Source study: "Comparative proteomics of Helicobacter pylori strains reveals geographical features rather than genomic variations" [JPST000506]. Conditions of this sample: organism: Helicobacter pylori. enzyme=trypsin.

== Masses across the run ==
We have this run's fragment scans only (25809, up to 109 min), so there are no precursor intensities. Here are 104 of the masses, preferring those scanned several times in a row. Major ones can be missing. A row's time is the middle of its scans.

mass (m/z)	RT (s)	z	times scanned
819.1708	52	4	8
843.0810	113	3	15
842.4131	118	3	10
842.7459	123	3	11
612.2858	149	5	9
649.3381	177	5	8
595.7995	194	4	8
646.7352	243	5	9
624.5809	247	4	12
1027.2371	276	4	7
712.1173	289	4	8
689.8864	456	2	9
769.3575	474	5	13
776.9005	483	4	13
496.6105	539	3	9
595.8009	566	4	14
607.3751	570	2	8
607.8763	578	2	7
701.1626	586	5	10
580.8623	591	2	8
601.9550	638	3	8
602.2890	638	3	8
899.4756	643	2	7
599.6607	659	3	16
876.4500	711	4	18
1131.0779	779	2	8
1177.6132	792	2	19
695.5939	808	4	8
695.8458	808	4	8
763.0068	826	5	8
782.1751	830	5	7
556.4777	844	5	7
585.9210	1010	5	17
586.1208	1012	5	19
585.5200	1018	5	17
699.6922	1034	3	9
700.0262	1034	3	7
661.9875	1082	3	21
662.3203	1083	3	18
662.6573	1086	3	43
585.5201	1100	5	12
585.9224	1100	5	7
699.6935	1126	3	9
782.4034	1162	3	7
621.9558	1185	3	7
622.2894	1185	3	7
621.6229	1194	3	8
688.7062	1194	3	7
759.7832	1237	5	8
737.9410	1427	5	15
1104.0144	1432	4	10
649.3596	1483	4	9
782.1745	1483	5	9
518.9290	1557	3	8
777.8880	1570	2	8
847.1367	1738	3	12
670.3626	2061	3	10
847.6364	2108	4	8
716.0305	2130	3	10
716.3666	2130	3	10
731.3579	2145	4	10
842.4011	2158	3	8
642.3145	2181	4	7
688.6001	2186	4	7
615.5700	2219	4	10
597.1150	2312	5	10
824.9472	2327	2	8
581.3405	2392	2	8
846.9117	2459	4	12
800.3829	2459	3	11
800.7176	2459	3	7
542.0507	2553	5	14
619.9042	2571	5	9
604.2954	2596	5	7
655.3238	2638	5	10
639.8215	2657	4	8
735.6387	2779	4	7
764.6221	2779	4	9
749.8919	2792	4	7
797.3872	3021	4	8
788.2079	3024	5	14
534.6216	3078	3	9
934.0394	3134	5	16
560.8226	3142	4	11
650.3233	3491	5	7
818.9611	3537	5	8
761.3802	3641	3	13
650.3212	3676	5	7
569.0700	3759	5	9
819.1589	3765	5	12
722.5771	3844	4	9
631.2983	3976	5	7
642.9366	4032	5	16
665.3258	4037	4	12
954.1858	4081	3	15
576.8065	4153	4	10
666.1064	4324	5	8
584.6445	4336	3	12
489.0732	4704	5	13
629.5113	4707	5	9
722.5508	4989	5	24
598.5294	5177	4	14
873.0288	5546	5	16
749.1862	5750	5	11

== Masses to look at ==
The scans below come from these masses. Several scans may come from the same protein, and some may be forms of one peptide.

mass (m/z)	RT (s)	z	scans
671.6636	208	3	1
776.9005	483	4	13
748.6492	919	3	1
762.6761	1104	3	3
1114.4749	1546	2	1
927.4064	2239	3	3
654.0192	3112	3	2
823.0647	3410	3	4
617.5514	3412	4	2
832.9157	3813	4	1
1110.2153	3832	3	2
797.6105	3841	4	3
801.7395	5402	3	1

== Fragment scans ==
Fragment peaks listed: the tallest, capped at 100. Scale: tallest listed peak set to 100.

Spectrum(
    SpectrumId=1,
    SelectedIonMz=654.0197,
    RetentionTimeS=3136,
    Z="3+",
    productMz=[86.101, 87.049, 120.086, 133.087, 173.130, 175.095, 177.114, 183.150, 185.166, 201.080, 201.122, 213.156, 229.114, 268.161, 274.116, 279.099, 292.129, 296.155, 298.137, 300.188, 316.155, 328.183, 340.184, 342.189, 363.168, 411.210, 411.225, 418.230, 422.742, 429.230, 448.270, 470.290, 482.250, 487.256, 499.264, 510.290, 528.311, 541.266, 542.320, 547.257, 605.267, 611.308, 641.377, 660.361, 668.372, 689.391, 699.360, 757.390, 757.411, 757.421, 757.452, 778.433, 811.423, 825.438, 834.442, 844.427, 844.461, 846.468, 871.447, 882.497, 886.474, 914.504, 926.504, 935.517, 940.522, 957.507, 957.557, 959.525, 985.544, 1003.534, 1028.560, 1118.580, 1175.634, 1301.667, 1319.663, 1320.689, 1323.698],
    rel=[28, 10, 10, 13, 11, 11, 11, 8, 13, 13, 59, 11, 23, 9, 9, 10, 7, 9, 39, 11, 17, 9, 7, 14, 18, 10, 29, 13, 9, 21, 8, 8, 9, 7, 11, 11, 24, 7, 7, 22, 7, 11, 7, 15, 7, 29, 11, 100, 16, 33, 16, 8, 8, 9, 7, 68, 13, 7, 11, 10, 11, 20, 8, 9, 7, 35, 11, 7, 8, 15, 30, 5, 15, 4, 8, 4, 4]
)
Peak annotations: 201.122 [a2], 229.114 [b2], 274.116 [int GSF-H2O], 292.129 [int GSF], 298.137 [b3-H2O], 300.188 [int SIV], 316.155 [b3], 340.184 [int PIE], 411.225 [b4-H2O], 418.230 [y4], 429.230 [b4], 510.290 [b5-H2O], 528.311 [b5], 641.377 [b6], 660.361 [y6], 757.411 [y7], 757.421 [y15-H2O²⁺], 844.427 [y8], 914.504 [b9-H2O], 957.507 [y9], 985.544 [b10-H2O], 1003.534 [b10], 1028.560 [y10], 1175.634 [y11], 1301.667 [y13-H2O], 1319.663 [y13]
Sequence: DLSIVLGSFAISPIEAAEK, 99%

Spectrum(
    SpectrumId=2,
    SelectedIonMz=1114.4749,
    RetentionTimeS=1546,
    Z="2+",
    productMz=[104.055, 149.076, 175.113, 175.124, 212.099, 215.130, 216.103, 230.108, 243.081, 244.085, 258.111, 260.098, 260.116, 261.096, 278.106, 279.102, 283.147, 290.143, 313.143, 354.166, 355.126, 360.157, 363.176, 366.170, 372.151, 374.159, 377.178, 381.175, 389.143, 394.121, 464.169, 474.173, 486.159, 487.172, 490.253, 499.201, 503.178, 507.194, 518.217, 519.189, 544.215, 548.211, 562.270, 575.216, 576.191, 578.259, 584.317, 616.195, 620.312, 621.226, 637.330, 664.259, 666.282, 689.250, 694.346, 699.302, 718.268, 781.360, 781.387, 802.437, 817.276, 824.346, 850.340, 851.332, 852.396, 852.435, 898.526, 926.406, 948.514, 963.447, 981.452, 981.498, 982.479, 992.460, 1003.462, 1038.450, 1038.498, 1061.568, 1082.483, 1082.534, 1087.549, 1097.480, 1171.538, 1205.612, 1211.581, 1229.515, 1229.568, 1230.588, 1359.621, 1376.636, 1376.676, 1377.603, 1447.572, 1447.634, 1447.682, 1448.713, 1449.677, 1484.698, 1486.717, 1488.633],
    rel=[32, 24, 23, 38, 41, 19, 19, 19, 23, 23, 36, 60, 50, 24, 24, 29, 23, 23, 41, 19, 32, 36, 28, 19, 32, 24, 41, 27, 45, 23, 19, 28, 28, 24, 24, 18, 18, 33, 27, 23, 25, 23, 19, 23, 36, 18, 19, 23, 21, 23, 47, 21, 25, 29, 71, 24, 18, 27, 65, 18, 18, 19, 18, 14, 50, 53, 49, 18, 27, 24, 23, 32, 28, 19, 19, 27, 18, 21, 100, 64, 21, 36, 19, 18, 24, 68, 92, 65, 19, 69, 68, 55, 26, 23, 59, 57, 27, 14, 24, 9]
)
Peak annotations: 104.055 [Imm-M], 243.081 [b2-NH3], 290.143 [y2], 360.157 [y3-NH3], 372.151 [int QEN], 377.178 [y3], 389.143 [b3], 486.159 [b4-NH3], 490.253 [y4], 503.178 [b4], 620.312 [y5-NH3], 637.330 [y5], 694.346 [y6], 781.387 [y7], 852.435 [y8], 963.447 [y9-H2O], 981.452 [y9], 1082.483 [y10], 1211.581 [y11-H2O], 1229.515 [b10-H2O], 1229.568 [y11], 1359.621 [y12-NH3], 1376.636 [y12], 1447.572 [b12], 1447.682 [y13]
Sequence: MQENYDAFFTEASGFLSDR, 99%

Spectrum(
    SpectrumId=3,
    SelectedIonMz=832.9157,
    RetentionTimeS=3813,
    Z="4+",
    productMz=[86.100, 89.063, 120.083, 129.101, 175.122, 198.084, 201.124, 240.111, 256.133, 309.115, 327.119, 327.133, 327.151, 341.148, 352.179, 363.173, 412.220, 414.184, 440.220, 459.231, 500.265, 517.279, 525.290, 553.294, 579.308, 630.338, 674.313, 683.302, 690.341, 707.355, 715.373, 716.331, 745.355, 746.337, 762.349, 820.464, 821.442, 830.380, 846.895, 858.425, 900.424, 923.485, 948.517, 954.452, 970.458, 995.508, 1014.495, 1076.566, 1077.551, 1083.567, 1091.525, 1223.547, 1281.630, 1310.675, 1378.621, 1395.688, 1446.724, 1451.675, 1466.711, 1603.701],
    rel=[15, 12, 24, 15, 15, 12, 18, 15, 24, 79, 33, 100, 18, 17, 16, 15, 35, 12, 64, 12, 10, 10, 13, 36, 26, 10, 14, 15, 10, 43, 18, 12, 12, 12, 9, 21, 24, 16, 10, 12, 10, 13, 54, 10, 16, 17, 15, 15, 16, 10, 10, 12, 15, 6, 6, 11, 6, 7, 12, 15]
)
Peak annotations: 120.083 [Imm-F], 175.122 [y1], 201.124 [int SL], 309.115 [b3-H2O], 327.133 [b3], 341.148 [int DPQ], 412.220 [a4], 440.220 [b4], 517.279 [int FQQL], 553.294 [b5], 579.308 [y5], 690.341 [y6-NH3], 707.355 [y6], 820.464 [y7], 948.517 [y8], 1076.566 [y9], 1395.688 [y12], 1466.711 [y13]
Sequence: [Gln->pyro-Glu]-QSQIILPASLFNDPQLNADGFQQLQTTTTR, 90%

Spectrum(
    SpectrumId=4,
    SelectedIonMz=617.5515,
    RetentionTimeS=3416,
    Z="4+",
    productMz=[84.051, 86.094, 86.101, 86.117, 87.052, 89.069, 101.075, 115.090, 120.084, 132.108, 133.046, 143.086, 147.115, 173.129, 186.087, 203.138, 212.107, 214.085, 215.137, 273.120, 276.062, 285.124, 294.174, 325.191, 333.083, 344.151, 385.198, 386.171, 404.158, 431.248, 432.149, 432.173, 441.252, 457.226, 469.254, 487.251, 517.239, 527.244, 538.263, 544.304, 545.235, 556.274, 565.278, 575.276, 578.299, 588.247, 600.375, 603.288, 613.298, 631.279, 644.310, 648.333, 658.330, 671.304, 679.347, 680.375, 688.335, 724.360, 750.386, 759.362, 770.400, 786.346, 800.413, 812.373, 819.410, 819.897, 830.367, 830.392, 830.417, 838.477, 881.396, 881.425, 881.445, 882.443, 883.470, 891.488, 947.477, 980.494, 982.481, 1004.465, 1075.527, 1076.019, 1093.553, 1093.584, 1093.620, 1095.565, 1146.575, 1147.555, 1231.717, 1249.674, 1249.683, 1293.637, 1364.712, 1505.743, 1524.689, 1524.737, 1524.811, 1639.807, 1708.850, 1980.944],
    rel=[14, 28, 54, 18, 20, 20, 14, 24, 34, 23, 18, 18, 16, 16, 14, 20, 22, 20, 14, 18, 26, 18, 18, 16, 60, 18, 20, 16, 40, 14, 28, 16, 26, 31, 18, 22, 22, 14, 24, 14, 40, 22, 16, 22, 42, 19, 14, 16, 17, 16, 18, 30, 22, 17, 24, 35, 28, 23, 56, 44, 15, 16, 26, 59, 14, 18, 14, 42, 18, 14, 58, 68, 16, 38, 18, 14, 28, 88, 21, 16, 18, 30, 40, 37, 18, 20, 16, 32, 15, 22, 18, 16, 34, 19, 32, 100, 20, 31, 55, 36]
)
Peak annotations: 86.094 [Imm-L/I], 147.115 [y1], 273.120 [int SGQ], 333.083 [int C[Carbamidomethyl]DG], 441.252 [y3], 487.251 [b6], 556.274 [b7-H2O], 578.299 [y4], 613.298 [precursor-NH3⁴⁺], 679.347 [y5], 750.386 [y6], 759.362 [b9], 819.410 [y14²⁺], 830.392 [b10], 881.425 [y7], 947.477 [y17²⁺], 980.494 [y8], 982.481 [y18-NH3²⁺], 1093.584 [y9], 1249.674 [y11], 1364.712 [y12], 1524.737 [y13], 1708.850 [y15], 1980.944 [y18]
Sequence: AAGSSLSGQAIC[Carbamidomethyl]DGVLVMATHFFK, 99%

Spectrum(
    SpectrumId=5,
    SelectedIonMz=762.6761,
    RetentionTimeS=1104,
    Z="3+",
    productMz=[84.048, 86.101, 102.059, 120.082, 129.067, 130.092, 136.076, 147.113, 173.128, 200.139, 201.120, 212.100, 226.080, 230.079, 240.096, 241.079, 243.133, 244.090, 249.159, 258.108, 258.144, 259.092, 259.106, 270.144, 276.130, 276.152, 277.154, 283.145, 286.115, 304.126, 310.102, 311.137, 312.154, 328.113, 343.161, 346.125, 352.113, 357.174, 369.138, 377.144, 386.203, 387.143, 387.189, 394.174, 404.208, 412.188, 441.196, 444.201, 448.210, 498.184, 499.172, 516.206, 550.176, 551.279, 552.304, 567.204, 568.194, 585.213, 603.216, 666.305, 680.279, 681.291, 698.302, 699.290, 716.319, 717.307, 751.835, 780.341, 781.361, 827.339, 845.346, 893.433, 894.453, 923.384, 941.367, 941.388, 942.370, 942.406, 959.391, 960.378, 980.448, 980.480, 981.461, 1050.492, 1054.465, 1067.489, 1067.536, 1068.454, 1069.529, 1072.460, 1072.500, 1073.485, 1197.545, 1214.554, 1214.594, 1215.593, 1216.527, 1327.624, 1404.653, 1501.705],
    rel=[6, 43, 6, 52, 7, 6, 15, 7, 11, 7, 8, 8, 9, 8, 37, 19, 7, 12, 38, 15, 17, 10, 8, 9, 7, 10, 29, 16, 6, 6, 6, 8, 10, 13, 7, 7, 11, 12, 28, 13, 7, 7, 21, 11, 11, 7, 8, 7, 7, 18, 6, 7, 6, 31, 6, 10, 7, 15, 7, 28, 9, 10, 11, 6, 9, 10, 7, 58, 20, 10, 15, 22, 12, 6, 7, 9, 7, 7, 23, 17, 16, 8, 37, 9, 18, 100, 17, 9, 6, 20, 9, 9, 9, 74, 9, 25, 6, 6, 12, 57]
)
Peak annotations: 120.082 [Imm-F], 147.113 [y1], 173.128 [int SL-CO], 201.120 [int SL], 226.080 [int EN-H2O], 240.096 [b2-H2O], 241.079 [b2-NH3], 243.133 [int LE], 244.090 [int EN], 258.108 [b2], 258.144 [y2-H2O], 259.092 [int EE], 276.130 [int FQ], 276.152 [y2], 328.113 [int EES-H2O], 343.161 [int LND], 346.125 [int EES], 357.174 [int LEN], 369.138 [b3-H2O], 377.144 [int NDF], 386.203 [y3-H2O], 387.143 [b3], 387.189 [y3-NH3], 404.208 [y3], 498.184 [b4-H2O], 499.172 [b4-NH3], 551.279 [y4], 585.213 [b5-H2O], 603.216 [b5], 666.305 [y5], 698.302 [b6-H2O], 699.290 [b6-NH3], 716.319 [b6], 780.341 [y6], 827.339 [b7-H2O], 845.346 [b7], 893.433 [y7], 941.388 [b8-H2O], 942.370 [b8-NH3], 959.391 [b8], 980.480 [y8], 1050.492 [y9-NH3], 1054.465 [b9-H2O], 1067.489 [y9], 1072.460 [b9], 1197.545 [y10-NH3], 1214.554 [y10], 1327.624 [y11]
Sequence: EQEESLENIFSSLNDFQEK, 99%

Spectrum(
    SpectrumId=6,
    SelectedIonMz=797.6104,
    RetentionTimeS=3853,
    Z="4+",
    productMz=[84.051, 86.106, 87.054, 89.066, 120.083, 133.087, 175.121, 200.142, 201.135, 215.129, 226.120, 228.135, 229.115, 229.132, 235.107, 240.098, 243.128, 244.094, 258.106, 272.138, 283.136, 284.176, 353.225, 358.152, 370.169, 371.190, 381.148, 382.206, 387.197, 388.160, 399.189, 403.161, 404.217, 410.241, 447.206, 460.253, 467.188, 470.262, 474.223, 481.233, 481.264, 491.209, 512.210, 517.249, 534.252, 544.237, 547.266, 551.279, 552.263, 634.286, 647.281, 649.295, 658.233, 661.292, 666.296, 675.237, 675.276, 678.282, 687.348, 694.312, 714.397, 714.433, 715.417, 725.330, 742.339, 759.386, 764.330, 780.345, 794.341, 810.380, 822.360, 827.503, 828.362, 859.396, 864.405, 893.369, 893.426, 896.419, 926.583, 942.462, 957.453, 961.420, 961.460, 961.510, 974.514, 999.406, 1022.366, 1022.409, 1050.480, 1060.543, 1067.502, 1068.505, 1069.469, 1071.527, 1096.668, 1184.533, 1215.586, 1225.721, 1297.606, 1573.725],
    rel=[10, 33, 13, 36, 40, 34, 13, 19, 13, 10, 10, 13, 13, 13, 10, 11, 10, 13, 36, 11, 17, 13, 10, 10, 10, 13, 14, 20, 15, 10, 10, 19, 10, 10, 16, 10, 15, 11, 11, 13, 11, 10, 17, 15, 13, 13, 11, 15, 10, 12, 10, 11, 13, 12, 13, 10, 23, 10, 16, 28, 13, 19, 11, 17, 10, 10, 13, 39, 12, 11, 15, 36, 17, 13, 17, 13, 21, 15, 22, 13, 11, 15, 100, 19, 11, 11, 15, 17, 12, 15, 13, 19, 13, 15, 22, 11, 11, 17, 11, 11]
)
Against scan 5, the neutral mass is about 901.41 Da heavier. The peaks in common include scan 5's y3, y4, y5, y6, y7 and y9.
Peak annotations: 87.054 [Imm-N], 120.083 [Imm-F], 404.217 [y3], 534.252 [y9²⁺], 544.237 [b5-H2O], 551.279 [y4], 649.295 [y5-NH3], 666.296 [y5], 780.345 [y6], 893.426 [y7], 1050.480 [y9-NH3], 1067.502 [y9]
Sequence: EGDFIDPKEQEESLENIFSSLNDFQEK, 60%; alternatively none of these, 40%

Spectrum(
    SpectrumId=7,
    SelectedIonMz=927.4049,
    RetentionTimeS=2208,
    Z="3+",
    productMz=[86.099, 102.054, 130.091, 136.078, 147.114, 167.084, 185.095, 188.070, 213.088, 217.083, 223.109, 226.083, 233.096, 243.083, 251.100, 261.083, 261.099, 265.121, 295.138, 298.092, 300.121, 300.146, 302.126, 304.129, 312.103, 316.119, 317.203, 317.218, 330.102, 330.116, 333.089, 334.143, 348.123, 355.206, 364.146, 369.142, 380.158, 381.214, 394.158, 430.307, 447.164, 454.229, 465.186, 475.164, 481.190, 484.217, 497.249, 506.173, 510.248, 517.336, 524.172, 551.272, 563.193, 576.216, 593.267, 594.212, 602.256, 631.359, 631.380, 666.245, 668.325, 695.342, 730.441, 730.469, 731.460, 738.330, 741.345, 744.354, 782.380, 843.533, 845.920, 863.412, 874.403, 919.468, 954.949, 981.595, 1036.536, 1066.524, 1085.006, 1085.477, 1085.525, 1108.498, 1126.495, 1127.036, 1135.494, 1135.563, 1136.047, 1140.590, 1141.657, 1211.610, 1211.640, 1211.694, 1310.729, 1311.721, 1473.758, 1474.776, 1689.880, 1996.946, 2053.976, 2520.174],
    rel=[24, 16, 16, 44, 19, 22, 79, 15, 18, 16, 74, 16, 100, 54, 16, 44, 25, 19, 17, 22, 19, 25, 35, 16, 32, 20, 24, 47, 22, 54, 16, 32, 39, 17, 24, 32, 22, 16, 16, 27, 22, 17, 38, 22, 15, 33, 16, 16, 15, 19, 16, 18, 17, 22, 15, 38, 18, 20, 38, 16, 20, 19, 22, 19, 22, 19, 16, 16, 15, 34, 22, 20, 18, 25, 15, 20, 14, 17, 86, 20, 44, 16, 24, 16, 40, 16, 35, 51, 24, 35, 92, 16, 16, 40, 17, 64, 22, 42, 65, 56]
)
Peak annotations: 86.099 [Imm-L/I], 102.054 [a1], 136.078 [Imm-Y], 147.114 [y1], 233.096 [a2], 243.083 [b2-H2O], 317.218 [y3], 330.116 [b3-H2O], 333.089 [int N[Deamidated]GC[Carbamidomethyl]], 348.123 [b3], 430.307 [y4], 510.248 [int C[Carbamidomethyl]HIV], 517.336 [y5], 594.212 [b5-H2O], 631.380 [y6], 730.441 [y7], 843.533 [y8], 1085.006 [y19²⁺], 1127.036 [y20-NH3²⁺], 1211.640 [y11], 1310.729 [y12], 1689.880 [y15], 1996.946 [y17], 2053.976 [y18], 2520.174 [y22]
Sequence: EMSYTN[Deamidated]GC[Carbamidomethyl]FSEYVAC[Carbamidomethyl]HIVNSLGLK, 90%

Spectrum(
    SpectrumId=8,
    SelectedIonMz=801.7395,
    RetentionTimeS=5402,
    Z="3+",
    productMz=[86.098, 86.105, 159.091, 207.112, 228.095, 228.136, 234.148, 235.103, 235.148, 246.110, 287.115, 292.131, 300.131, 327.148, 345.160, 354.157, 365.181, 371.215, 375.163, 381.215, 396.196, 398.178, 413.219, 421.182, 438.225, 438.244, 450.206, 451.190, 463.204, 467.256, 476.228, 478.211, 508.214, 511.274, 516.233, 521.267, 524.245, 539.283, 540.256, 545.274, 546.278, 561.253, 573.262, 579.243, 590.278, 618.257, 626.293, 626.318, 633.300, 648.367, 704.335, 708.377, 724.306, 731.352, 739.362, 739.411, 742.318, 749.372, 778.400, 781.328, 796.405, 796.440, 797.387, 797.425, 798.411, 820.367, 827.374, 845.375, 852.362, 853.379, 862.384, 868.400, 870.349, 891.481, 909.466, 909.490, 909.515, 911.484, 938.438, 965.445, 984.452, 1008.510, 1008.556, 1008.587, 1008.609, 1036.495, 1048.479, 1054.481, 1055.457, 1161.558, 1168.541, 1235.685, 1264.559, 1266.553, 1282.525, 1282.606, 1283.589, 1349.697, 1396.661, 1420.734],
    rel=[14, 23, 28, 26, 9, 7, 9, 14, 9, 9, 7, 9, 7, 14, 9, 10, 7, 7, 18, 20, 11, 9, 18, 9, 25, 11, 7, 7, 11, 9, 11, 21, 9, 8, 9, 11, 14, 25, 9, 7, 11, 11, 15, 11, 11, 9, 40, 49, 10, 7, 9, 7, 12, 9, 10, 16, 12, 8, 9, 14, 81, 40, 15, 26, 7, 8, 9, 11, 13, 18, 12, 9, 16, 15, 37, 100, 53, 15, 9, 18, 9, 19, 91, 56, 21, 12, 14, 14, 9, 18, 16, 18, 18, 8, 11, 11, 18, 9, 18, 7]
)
Peak annotations: 86.098 [Imm-L/I], 159.091 [Imm-W], 207.112 [a2], 234.148 [y2], 246.110 [int STG], 292.131 [int YGA], 300.131 [int ANN], 381.215 [y3], 413.219 [int LANN], 421.182 [b3], 478.211 [b4], 521.267 [y5-H2O], 539.283 [y5], 561.253 [b5-H2O], 626.318 [y6], 724.306 [b6-H2O], 739.411 [y7], 742.318 [b6], 778.400 [y8-H2O], 781.328 [b7-H2O], 796.405 [y8], 852.362 [b8-H2O], 891.481 [y9-H2O], 909.515 [y9], 965.445 [b9-H2O], 1008.587 [y10], 1036.495 [b10-H2O], 1054.481 [b10], 1168.541 [b11], 1235.685 [y12], 1264.559 [b12-H2O], 1282.606 [b12]
Sequence: AYWGTYGALANNIVIGLSTGFSK, 99%

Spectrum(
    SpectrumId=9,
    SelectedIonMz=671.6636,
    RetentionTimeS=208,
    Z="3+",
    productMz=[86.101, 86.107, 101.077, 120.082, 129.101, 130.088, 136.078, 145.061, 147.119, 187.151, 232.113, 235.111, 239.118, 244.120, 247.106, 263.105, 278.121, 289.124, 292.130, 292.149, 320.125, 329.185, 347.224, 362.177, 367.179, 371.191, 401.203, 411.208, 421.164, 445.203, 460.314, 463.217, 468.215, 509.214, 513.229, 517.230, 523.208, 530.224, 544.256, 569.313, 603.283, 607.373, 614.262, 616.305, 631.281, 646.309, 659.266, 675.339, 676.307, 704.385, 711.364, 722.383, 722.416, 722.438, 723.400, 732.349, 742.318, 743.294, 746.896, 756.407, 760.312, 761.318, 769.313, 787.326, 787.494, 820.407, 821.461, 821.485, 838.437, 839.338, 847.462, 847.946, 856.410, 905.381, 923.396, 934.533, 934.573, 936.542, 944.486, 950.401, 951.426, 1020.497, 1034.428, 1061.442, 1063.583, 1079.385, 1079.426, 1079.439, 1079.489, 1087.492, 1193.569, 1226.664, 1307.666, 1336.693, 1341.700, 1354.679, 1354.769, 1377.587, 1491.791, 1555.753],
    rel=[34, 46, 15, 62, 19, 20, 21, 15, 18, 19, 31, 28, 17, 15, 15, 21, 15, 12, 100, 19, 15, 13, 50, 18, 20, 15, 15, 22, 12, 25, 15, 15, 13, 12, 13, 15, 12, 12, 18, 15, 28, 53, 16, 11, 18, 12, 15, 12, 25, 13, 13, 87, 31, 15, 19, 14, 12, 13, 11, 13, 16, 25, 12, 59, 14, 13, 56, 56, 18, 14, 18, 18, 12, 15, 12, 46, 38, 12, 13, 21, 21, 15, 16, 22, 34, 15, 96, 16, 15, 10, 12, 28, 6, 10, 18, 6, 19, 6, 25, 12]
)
Peak annotations: 120.082 [Imm-F], 129.101 [y1-H2O], 130.088 [y1-NH3], 136.078 [Imm-Y], 145.061 [a1], 292.130 [a2], 320.125 [b2], 347.224 [y3], 421.164 [b3], 460.314 [y4], 463.217 [int DFLS], 607.373 [y5], 631.281 [a5], 646.309 [b10²⁺], 659.266 [b5], 704.385 [y6-H2O], 722.416 [y6], 769.313 [b6-H2O], 787.326 [b6], 821.485 [y7], 838.437 [y14-H2O²⁺], 934.573 [y8], 950.401 [b7], 1061.442 [b8-H2O], 1063.583 [y9], 1079.439 [b8], 1226.664 [y10], 1336.693 [y11-H2O], 1491.791 [y12]
Sequence: [Carbamidomethyl]-DFTTHQYELVDFLSLK, 50%; alternatively DFTTH[Carbamidomethyl]QYELVDFLSLK, 15%; alternatively D[Carbamidomethyl]FTTHQYELVDFLSLK, 5%; alternatively none of these, 30%

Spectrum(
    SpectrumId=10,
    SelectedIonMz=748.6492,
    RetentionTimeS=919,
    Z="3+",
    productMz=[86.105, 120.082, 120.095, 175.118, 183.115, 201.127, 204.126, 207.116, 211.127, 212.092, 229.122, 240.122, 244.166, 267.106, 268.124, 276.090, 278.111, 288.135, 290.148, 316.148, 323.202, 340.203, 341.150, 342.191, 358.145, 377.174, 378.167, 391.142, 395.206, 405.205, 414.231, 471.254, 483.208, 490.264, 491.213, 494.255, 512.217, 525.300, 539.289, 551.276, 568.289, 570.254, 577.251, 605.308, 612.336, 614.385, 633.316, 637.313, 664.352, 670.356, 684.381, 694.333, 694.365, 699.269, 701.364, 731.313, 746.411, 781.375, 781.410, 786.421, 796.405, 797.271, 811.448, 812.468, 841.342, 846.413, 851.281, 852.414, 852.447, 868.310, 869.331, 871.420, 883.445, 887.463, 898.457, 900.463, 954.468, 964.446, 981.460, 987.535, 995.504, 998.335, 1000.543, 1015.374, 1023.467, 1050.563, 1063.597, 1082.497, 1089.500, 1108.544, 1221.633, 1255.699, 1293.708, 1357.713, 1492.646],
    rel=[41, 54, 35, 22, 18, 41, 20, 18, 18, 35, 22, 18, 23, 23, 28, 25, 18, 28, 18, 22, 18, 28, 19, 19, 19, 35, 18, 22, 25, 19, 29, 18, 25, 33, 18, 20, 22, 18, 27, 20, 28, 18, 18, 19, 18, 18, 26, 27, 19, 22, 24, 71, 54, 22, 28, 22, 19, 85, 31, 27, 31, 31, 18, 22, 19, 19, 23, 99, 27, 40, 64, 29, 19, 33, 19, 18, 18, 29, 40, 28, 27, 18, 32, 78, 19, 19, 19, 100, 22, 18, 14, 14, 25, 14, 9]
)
Relative to scan 2, this peptide measures about 15.99 Da heavier. Shared peaks include that scan's y2, y3, y4, y7, y9 and y10.
Peak annotations: 120.082 [Imm-F], 175.118 [y1], 290.148 [y2], 316.148 [int LSD], 377.174 [y3], 490.264 [y4], 694.365 [y6], 781.375 [y7], 797.271 [b6], 851.281 [b7-NH3], 852.414 [y8], 868.310 [b7], 964.446 [y9-NH3], 981.460 [y9], 998.335 [b8-NH3], 1015.374 [b8], 1082.497 [y10]
Sequence: M[Oxidation]QENYDAFFTEASGFLSDR, 99%

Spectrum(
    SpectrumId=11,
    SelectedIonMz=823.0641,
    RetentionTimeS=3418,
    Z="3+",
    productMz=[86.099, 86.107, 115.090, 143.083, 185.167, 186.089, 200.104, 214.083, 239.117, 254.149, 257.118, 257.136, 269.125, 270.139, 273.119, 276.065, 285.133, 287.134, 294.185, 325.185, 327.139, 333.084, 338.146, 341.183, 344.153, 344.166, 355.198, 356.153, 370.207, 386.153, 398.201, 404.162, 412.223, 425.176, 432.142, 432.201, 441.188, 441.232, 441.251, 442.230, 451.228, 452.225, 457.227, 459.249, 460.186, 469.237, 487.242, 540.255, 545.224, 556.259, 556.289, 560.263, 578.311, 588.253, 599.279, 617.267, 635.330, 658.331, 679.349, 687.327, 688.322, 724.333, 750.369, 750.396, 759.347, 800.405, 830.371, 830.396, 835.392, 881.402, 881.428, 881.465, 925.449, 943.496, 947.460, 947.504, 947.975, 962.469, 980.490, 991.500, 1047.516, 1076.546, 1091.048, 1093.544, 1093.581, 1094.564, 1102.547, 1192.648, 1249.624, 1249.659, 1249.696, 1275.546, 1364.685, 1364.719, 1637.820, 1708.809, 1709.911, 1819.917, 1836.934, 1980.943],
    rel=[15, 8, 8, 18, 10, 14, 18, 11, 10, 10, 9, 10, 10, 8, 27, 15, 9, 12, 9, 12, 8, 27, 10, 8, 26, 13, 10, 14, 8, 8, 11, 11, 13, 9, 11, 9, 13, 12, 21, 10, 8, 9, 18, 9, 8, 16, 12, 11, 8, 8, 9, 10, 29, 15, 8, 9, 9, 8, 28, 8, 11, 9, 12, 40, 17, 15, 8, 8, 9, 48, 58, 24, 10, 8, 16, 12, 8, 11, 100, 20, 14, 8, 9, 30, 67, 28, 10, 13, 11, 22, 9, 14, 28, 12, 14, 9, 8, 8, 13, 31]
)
Same neutral mass as scan 4, at another charge and at about the same time. The peaks in common include scan 4's y6, y7, y8, y9, y11, y12, y17²⁺ and y18.
Peak annotations: 86.099 [Imm-L/I], 143.083 [b2], 186.089 [int GQ], 200.104 [b3], 269.125 [b4-H2O], 273.119 [int SGQ], 276.065 [int C[Carbamidomethyl]D], 285.133 [int HF], 287.134 [b4], 294.185 [y2], 333.084 [int C[Carbamidomethyl]DG], 344.153 [int SGQA], 356.153 [b5-H2O], 370.207 [int GQAI], 432.201 [int HFF], 441.188 [int MATH], 441.251 [y3], 460.186 [int AIC[Carbamidomethyl]D], 469.237 [b6-H2O], 487.242 [b6], 578.311 [y4], 679.349 [y5], 750.396 [y6], 830.396 [b10], 881.428 [y7], 943.496 [b11], 947.460 [y17²⁺], 980.490 [y8], 1047.516 [y19²⁺], 1076.546 [y9-NH3], 1091.048 [y20²⁺], 1093.581 [y9], 1192.648 [y10], 1249.659 [y11], 1275.546 [b14], 1364.719 [y12], 1637.820 [y14], 1819.917 [y16-NH3], 1836.934 [y16], 1980.943 [y18]
Sequence: AAGSSLSGQAIC[Carbamidomethyl]DGVLVMATHFFK, 99%

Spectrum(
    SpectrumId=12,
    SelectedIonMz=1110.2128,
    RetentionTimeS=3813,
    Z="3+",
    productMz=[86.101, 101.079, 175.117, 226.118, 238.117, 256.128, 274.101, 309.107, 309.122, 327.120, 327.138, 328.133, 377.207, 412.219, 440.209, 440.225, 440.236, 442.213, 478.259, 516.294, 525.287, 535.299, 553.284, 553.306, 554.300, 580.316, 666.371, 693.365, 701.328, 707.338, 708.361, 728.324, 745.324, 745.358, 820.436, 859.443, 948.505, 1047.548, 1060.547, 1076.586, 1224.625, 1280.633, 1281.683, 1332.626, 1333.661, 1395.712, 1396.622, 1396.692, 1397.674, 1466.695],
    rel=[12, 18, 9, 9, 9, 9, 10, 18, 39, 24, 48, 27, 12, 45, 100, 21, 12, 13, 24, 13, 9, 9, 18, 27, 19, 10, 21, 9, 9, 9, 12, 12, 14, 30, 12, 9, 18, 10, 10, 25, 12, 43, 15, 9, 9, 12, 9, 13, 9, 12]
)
The same neutral mass as scan 3, at another charge and at about the same time. Shared peaks include that scan's b4, b5, y1, y8, y9, y12 and y13.
Peak annotations: 175.117 [y1], 238.117 [int PAS-H2O], 256.128 [int PAS], 309.122 [b3-H2O], 327.120 [b3], 377.207 [y3], 440.209 [b4], 478.259 [y4], 553.306 [b5], 666.371 [b6], 820.436 [y7], 948.505 [y8], 1076.586 [y9], 1280.633 [y11], 1395.712 [y12], 1466.695 [y13]
Sequence: [Gln->pyro-Glu]-QSQIILPASLFNDPQLNADGFQQLQTTTTR, 90%

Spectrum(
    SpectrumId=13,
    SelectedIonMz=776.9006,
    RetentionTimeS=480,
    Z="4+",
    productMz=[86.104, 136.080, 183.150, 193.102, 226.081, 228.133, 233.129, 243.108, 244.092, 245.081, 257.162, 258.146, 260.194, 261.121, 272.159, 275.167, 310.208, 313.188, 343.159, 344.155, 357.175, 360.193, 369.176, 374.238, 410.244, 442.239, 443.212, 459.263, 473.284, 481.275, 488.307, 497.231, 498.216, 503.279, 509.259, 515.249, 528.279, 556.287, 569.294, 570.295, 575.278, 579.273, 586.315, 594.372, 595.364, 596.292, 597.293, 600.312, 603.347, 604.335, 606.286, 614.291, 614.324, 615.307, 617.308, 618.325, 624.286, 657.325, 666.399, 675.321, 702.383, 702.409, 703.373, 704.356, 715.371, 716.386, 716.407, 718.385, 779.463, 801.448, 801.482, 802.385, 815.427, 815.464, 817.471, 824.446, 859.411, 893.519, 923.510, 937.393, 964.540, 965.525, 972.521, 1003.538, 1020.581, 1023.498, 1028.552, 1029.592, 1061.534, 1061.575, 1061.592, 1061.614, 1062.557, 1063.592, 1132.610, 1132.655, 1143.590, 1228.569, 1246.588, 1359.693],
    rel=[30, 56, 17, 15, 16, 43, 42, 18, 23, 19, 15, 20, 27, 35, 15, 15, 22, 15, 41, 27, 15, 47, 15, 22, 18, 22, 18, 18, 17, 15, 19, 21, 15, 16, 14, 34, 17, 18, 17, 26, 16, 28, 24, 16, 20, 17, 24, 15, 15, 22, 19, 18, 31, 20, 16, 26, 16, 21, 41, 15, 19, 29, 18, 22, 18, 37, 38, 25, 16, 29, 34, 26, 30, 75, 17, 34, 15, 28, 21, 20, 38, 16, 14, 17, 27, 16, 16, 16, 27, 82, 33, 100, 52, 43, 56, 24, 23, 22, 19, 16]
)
Peak annotations: 260.194 [y2], 272.159 [b3], 369.176 [b4-NH3], 488.307 [y4], 497.231 [b5-H2O], 498.216 [b5-NH3], 515.249 [b5], 586.315 [y5-NH3], 597.293 [b6-NH3], 603.347 [y5], 614.324 [b6], 702.409 [y6], 801.482 [y7], 824.446 [b8], 923.510 [b9], 964.540 [y8], 1061.592 [y9], 1132.610 [y10]
Sequence: SALNEVPIVYNQTSTQNIAPYVVDEVLK, 90%

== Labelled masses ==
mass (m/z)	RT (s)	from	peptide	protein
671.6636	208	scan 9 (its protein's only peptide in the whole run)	[Carbamidomethyl]-DFTTHQYELVDFLSLK (only a guess)	ctkA, if the peptide is right (rests on one peptide)
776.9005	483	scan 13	SALNEVPIVYNQTSTQNIAPYVVDEVLK	Penicillin-binding protein (A0A2T6VQ77)
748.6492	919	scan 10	M[Oxidation]QENYDAFFTEASGFLSDR	a variant or close relative of D-lactate dehydrogenase (cytochrome) (A0A7K1P0Q3)
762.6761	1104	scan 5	EQEESLENIFSSLNDFQEK	TonB C-terminal domain-containing protein (A0AAE7TRK9)
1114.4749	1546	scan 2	MQENYDAFFTEASGFLSDR	a variant or close relative of D-lactate dehydrogenase (cytochrome) (A0A7K1P0Q3)
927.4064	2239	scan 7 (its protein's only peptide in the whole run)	EMSYTN[Deamidated]GC[Carbamidomethyl]FSEYVAC[Carbamidomethyl]HIVNSLGLK	ctkA (rests on one peptide)
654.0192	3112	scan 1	DLSIVLGSFAISPIEAAEK	Penicillin-binding protein (A0A2T6VQ77)
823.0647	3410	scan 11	AAGSSLSGQAIC[Carbamidomethyl]DGVLVMATHFFK	a variant or close relative of D-lactate dehydrogenase (cytochrome) (A0A7K1P0Q3)
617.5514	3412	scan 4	AAGSSLSGQAIC[Carbamidomethyl]DGVLVMATHFFK	a variant or close relative of D-lactate dehydrogenase (cytochrome) (A0A7K1P0Q3)
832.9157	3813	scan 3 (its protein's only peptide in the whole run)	[Gln->pyro-Glu]-QSQIILPASLFNDPQLNADGFQQLQTTTTR	a variant or close relative of Outer membrane beta-barrel protein (A0AAW9KFN2) (rests on one peptide)
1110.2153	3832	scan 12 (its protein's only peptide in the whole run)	[Gln->pyro-Glu]-QSQIILPASLFNDPQLNADGFQQLQTTTTR	a variant or close relative of Outer membrane beta-barrel protein (A0AAW9KFN2) (rests on one peptide)
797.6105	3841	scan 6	EGDFIDPKEQEESLENIFSSLNDFQEK (uncertain)	TonB C-terminal domain-containing protein (A0AAE7TRK9), if the peptide is right
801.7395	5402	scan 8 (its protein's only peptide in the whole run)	AYWGTYGALANNIVIGLSTGFSK	rplF (rests on one peptide)

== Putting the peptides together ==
- Scans 1 and 13: 2 peptides of Penicillin-binding protein (C2R72_02685, A0A2T6VQ77). These scans cover residues 242-269 and 466-484 of its 660 residues.
- Scans 2, 4, 10 and 11: 2 peptides of D-lactate dehydrogenase (cytochrome) (F7218_04045, A0A7K1P0Q3) or of its close relatives.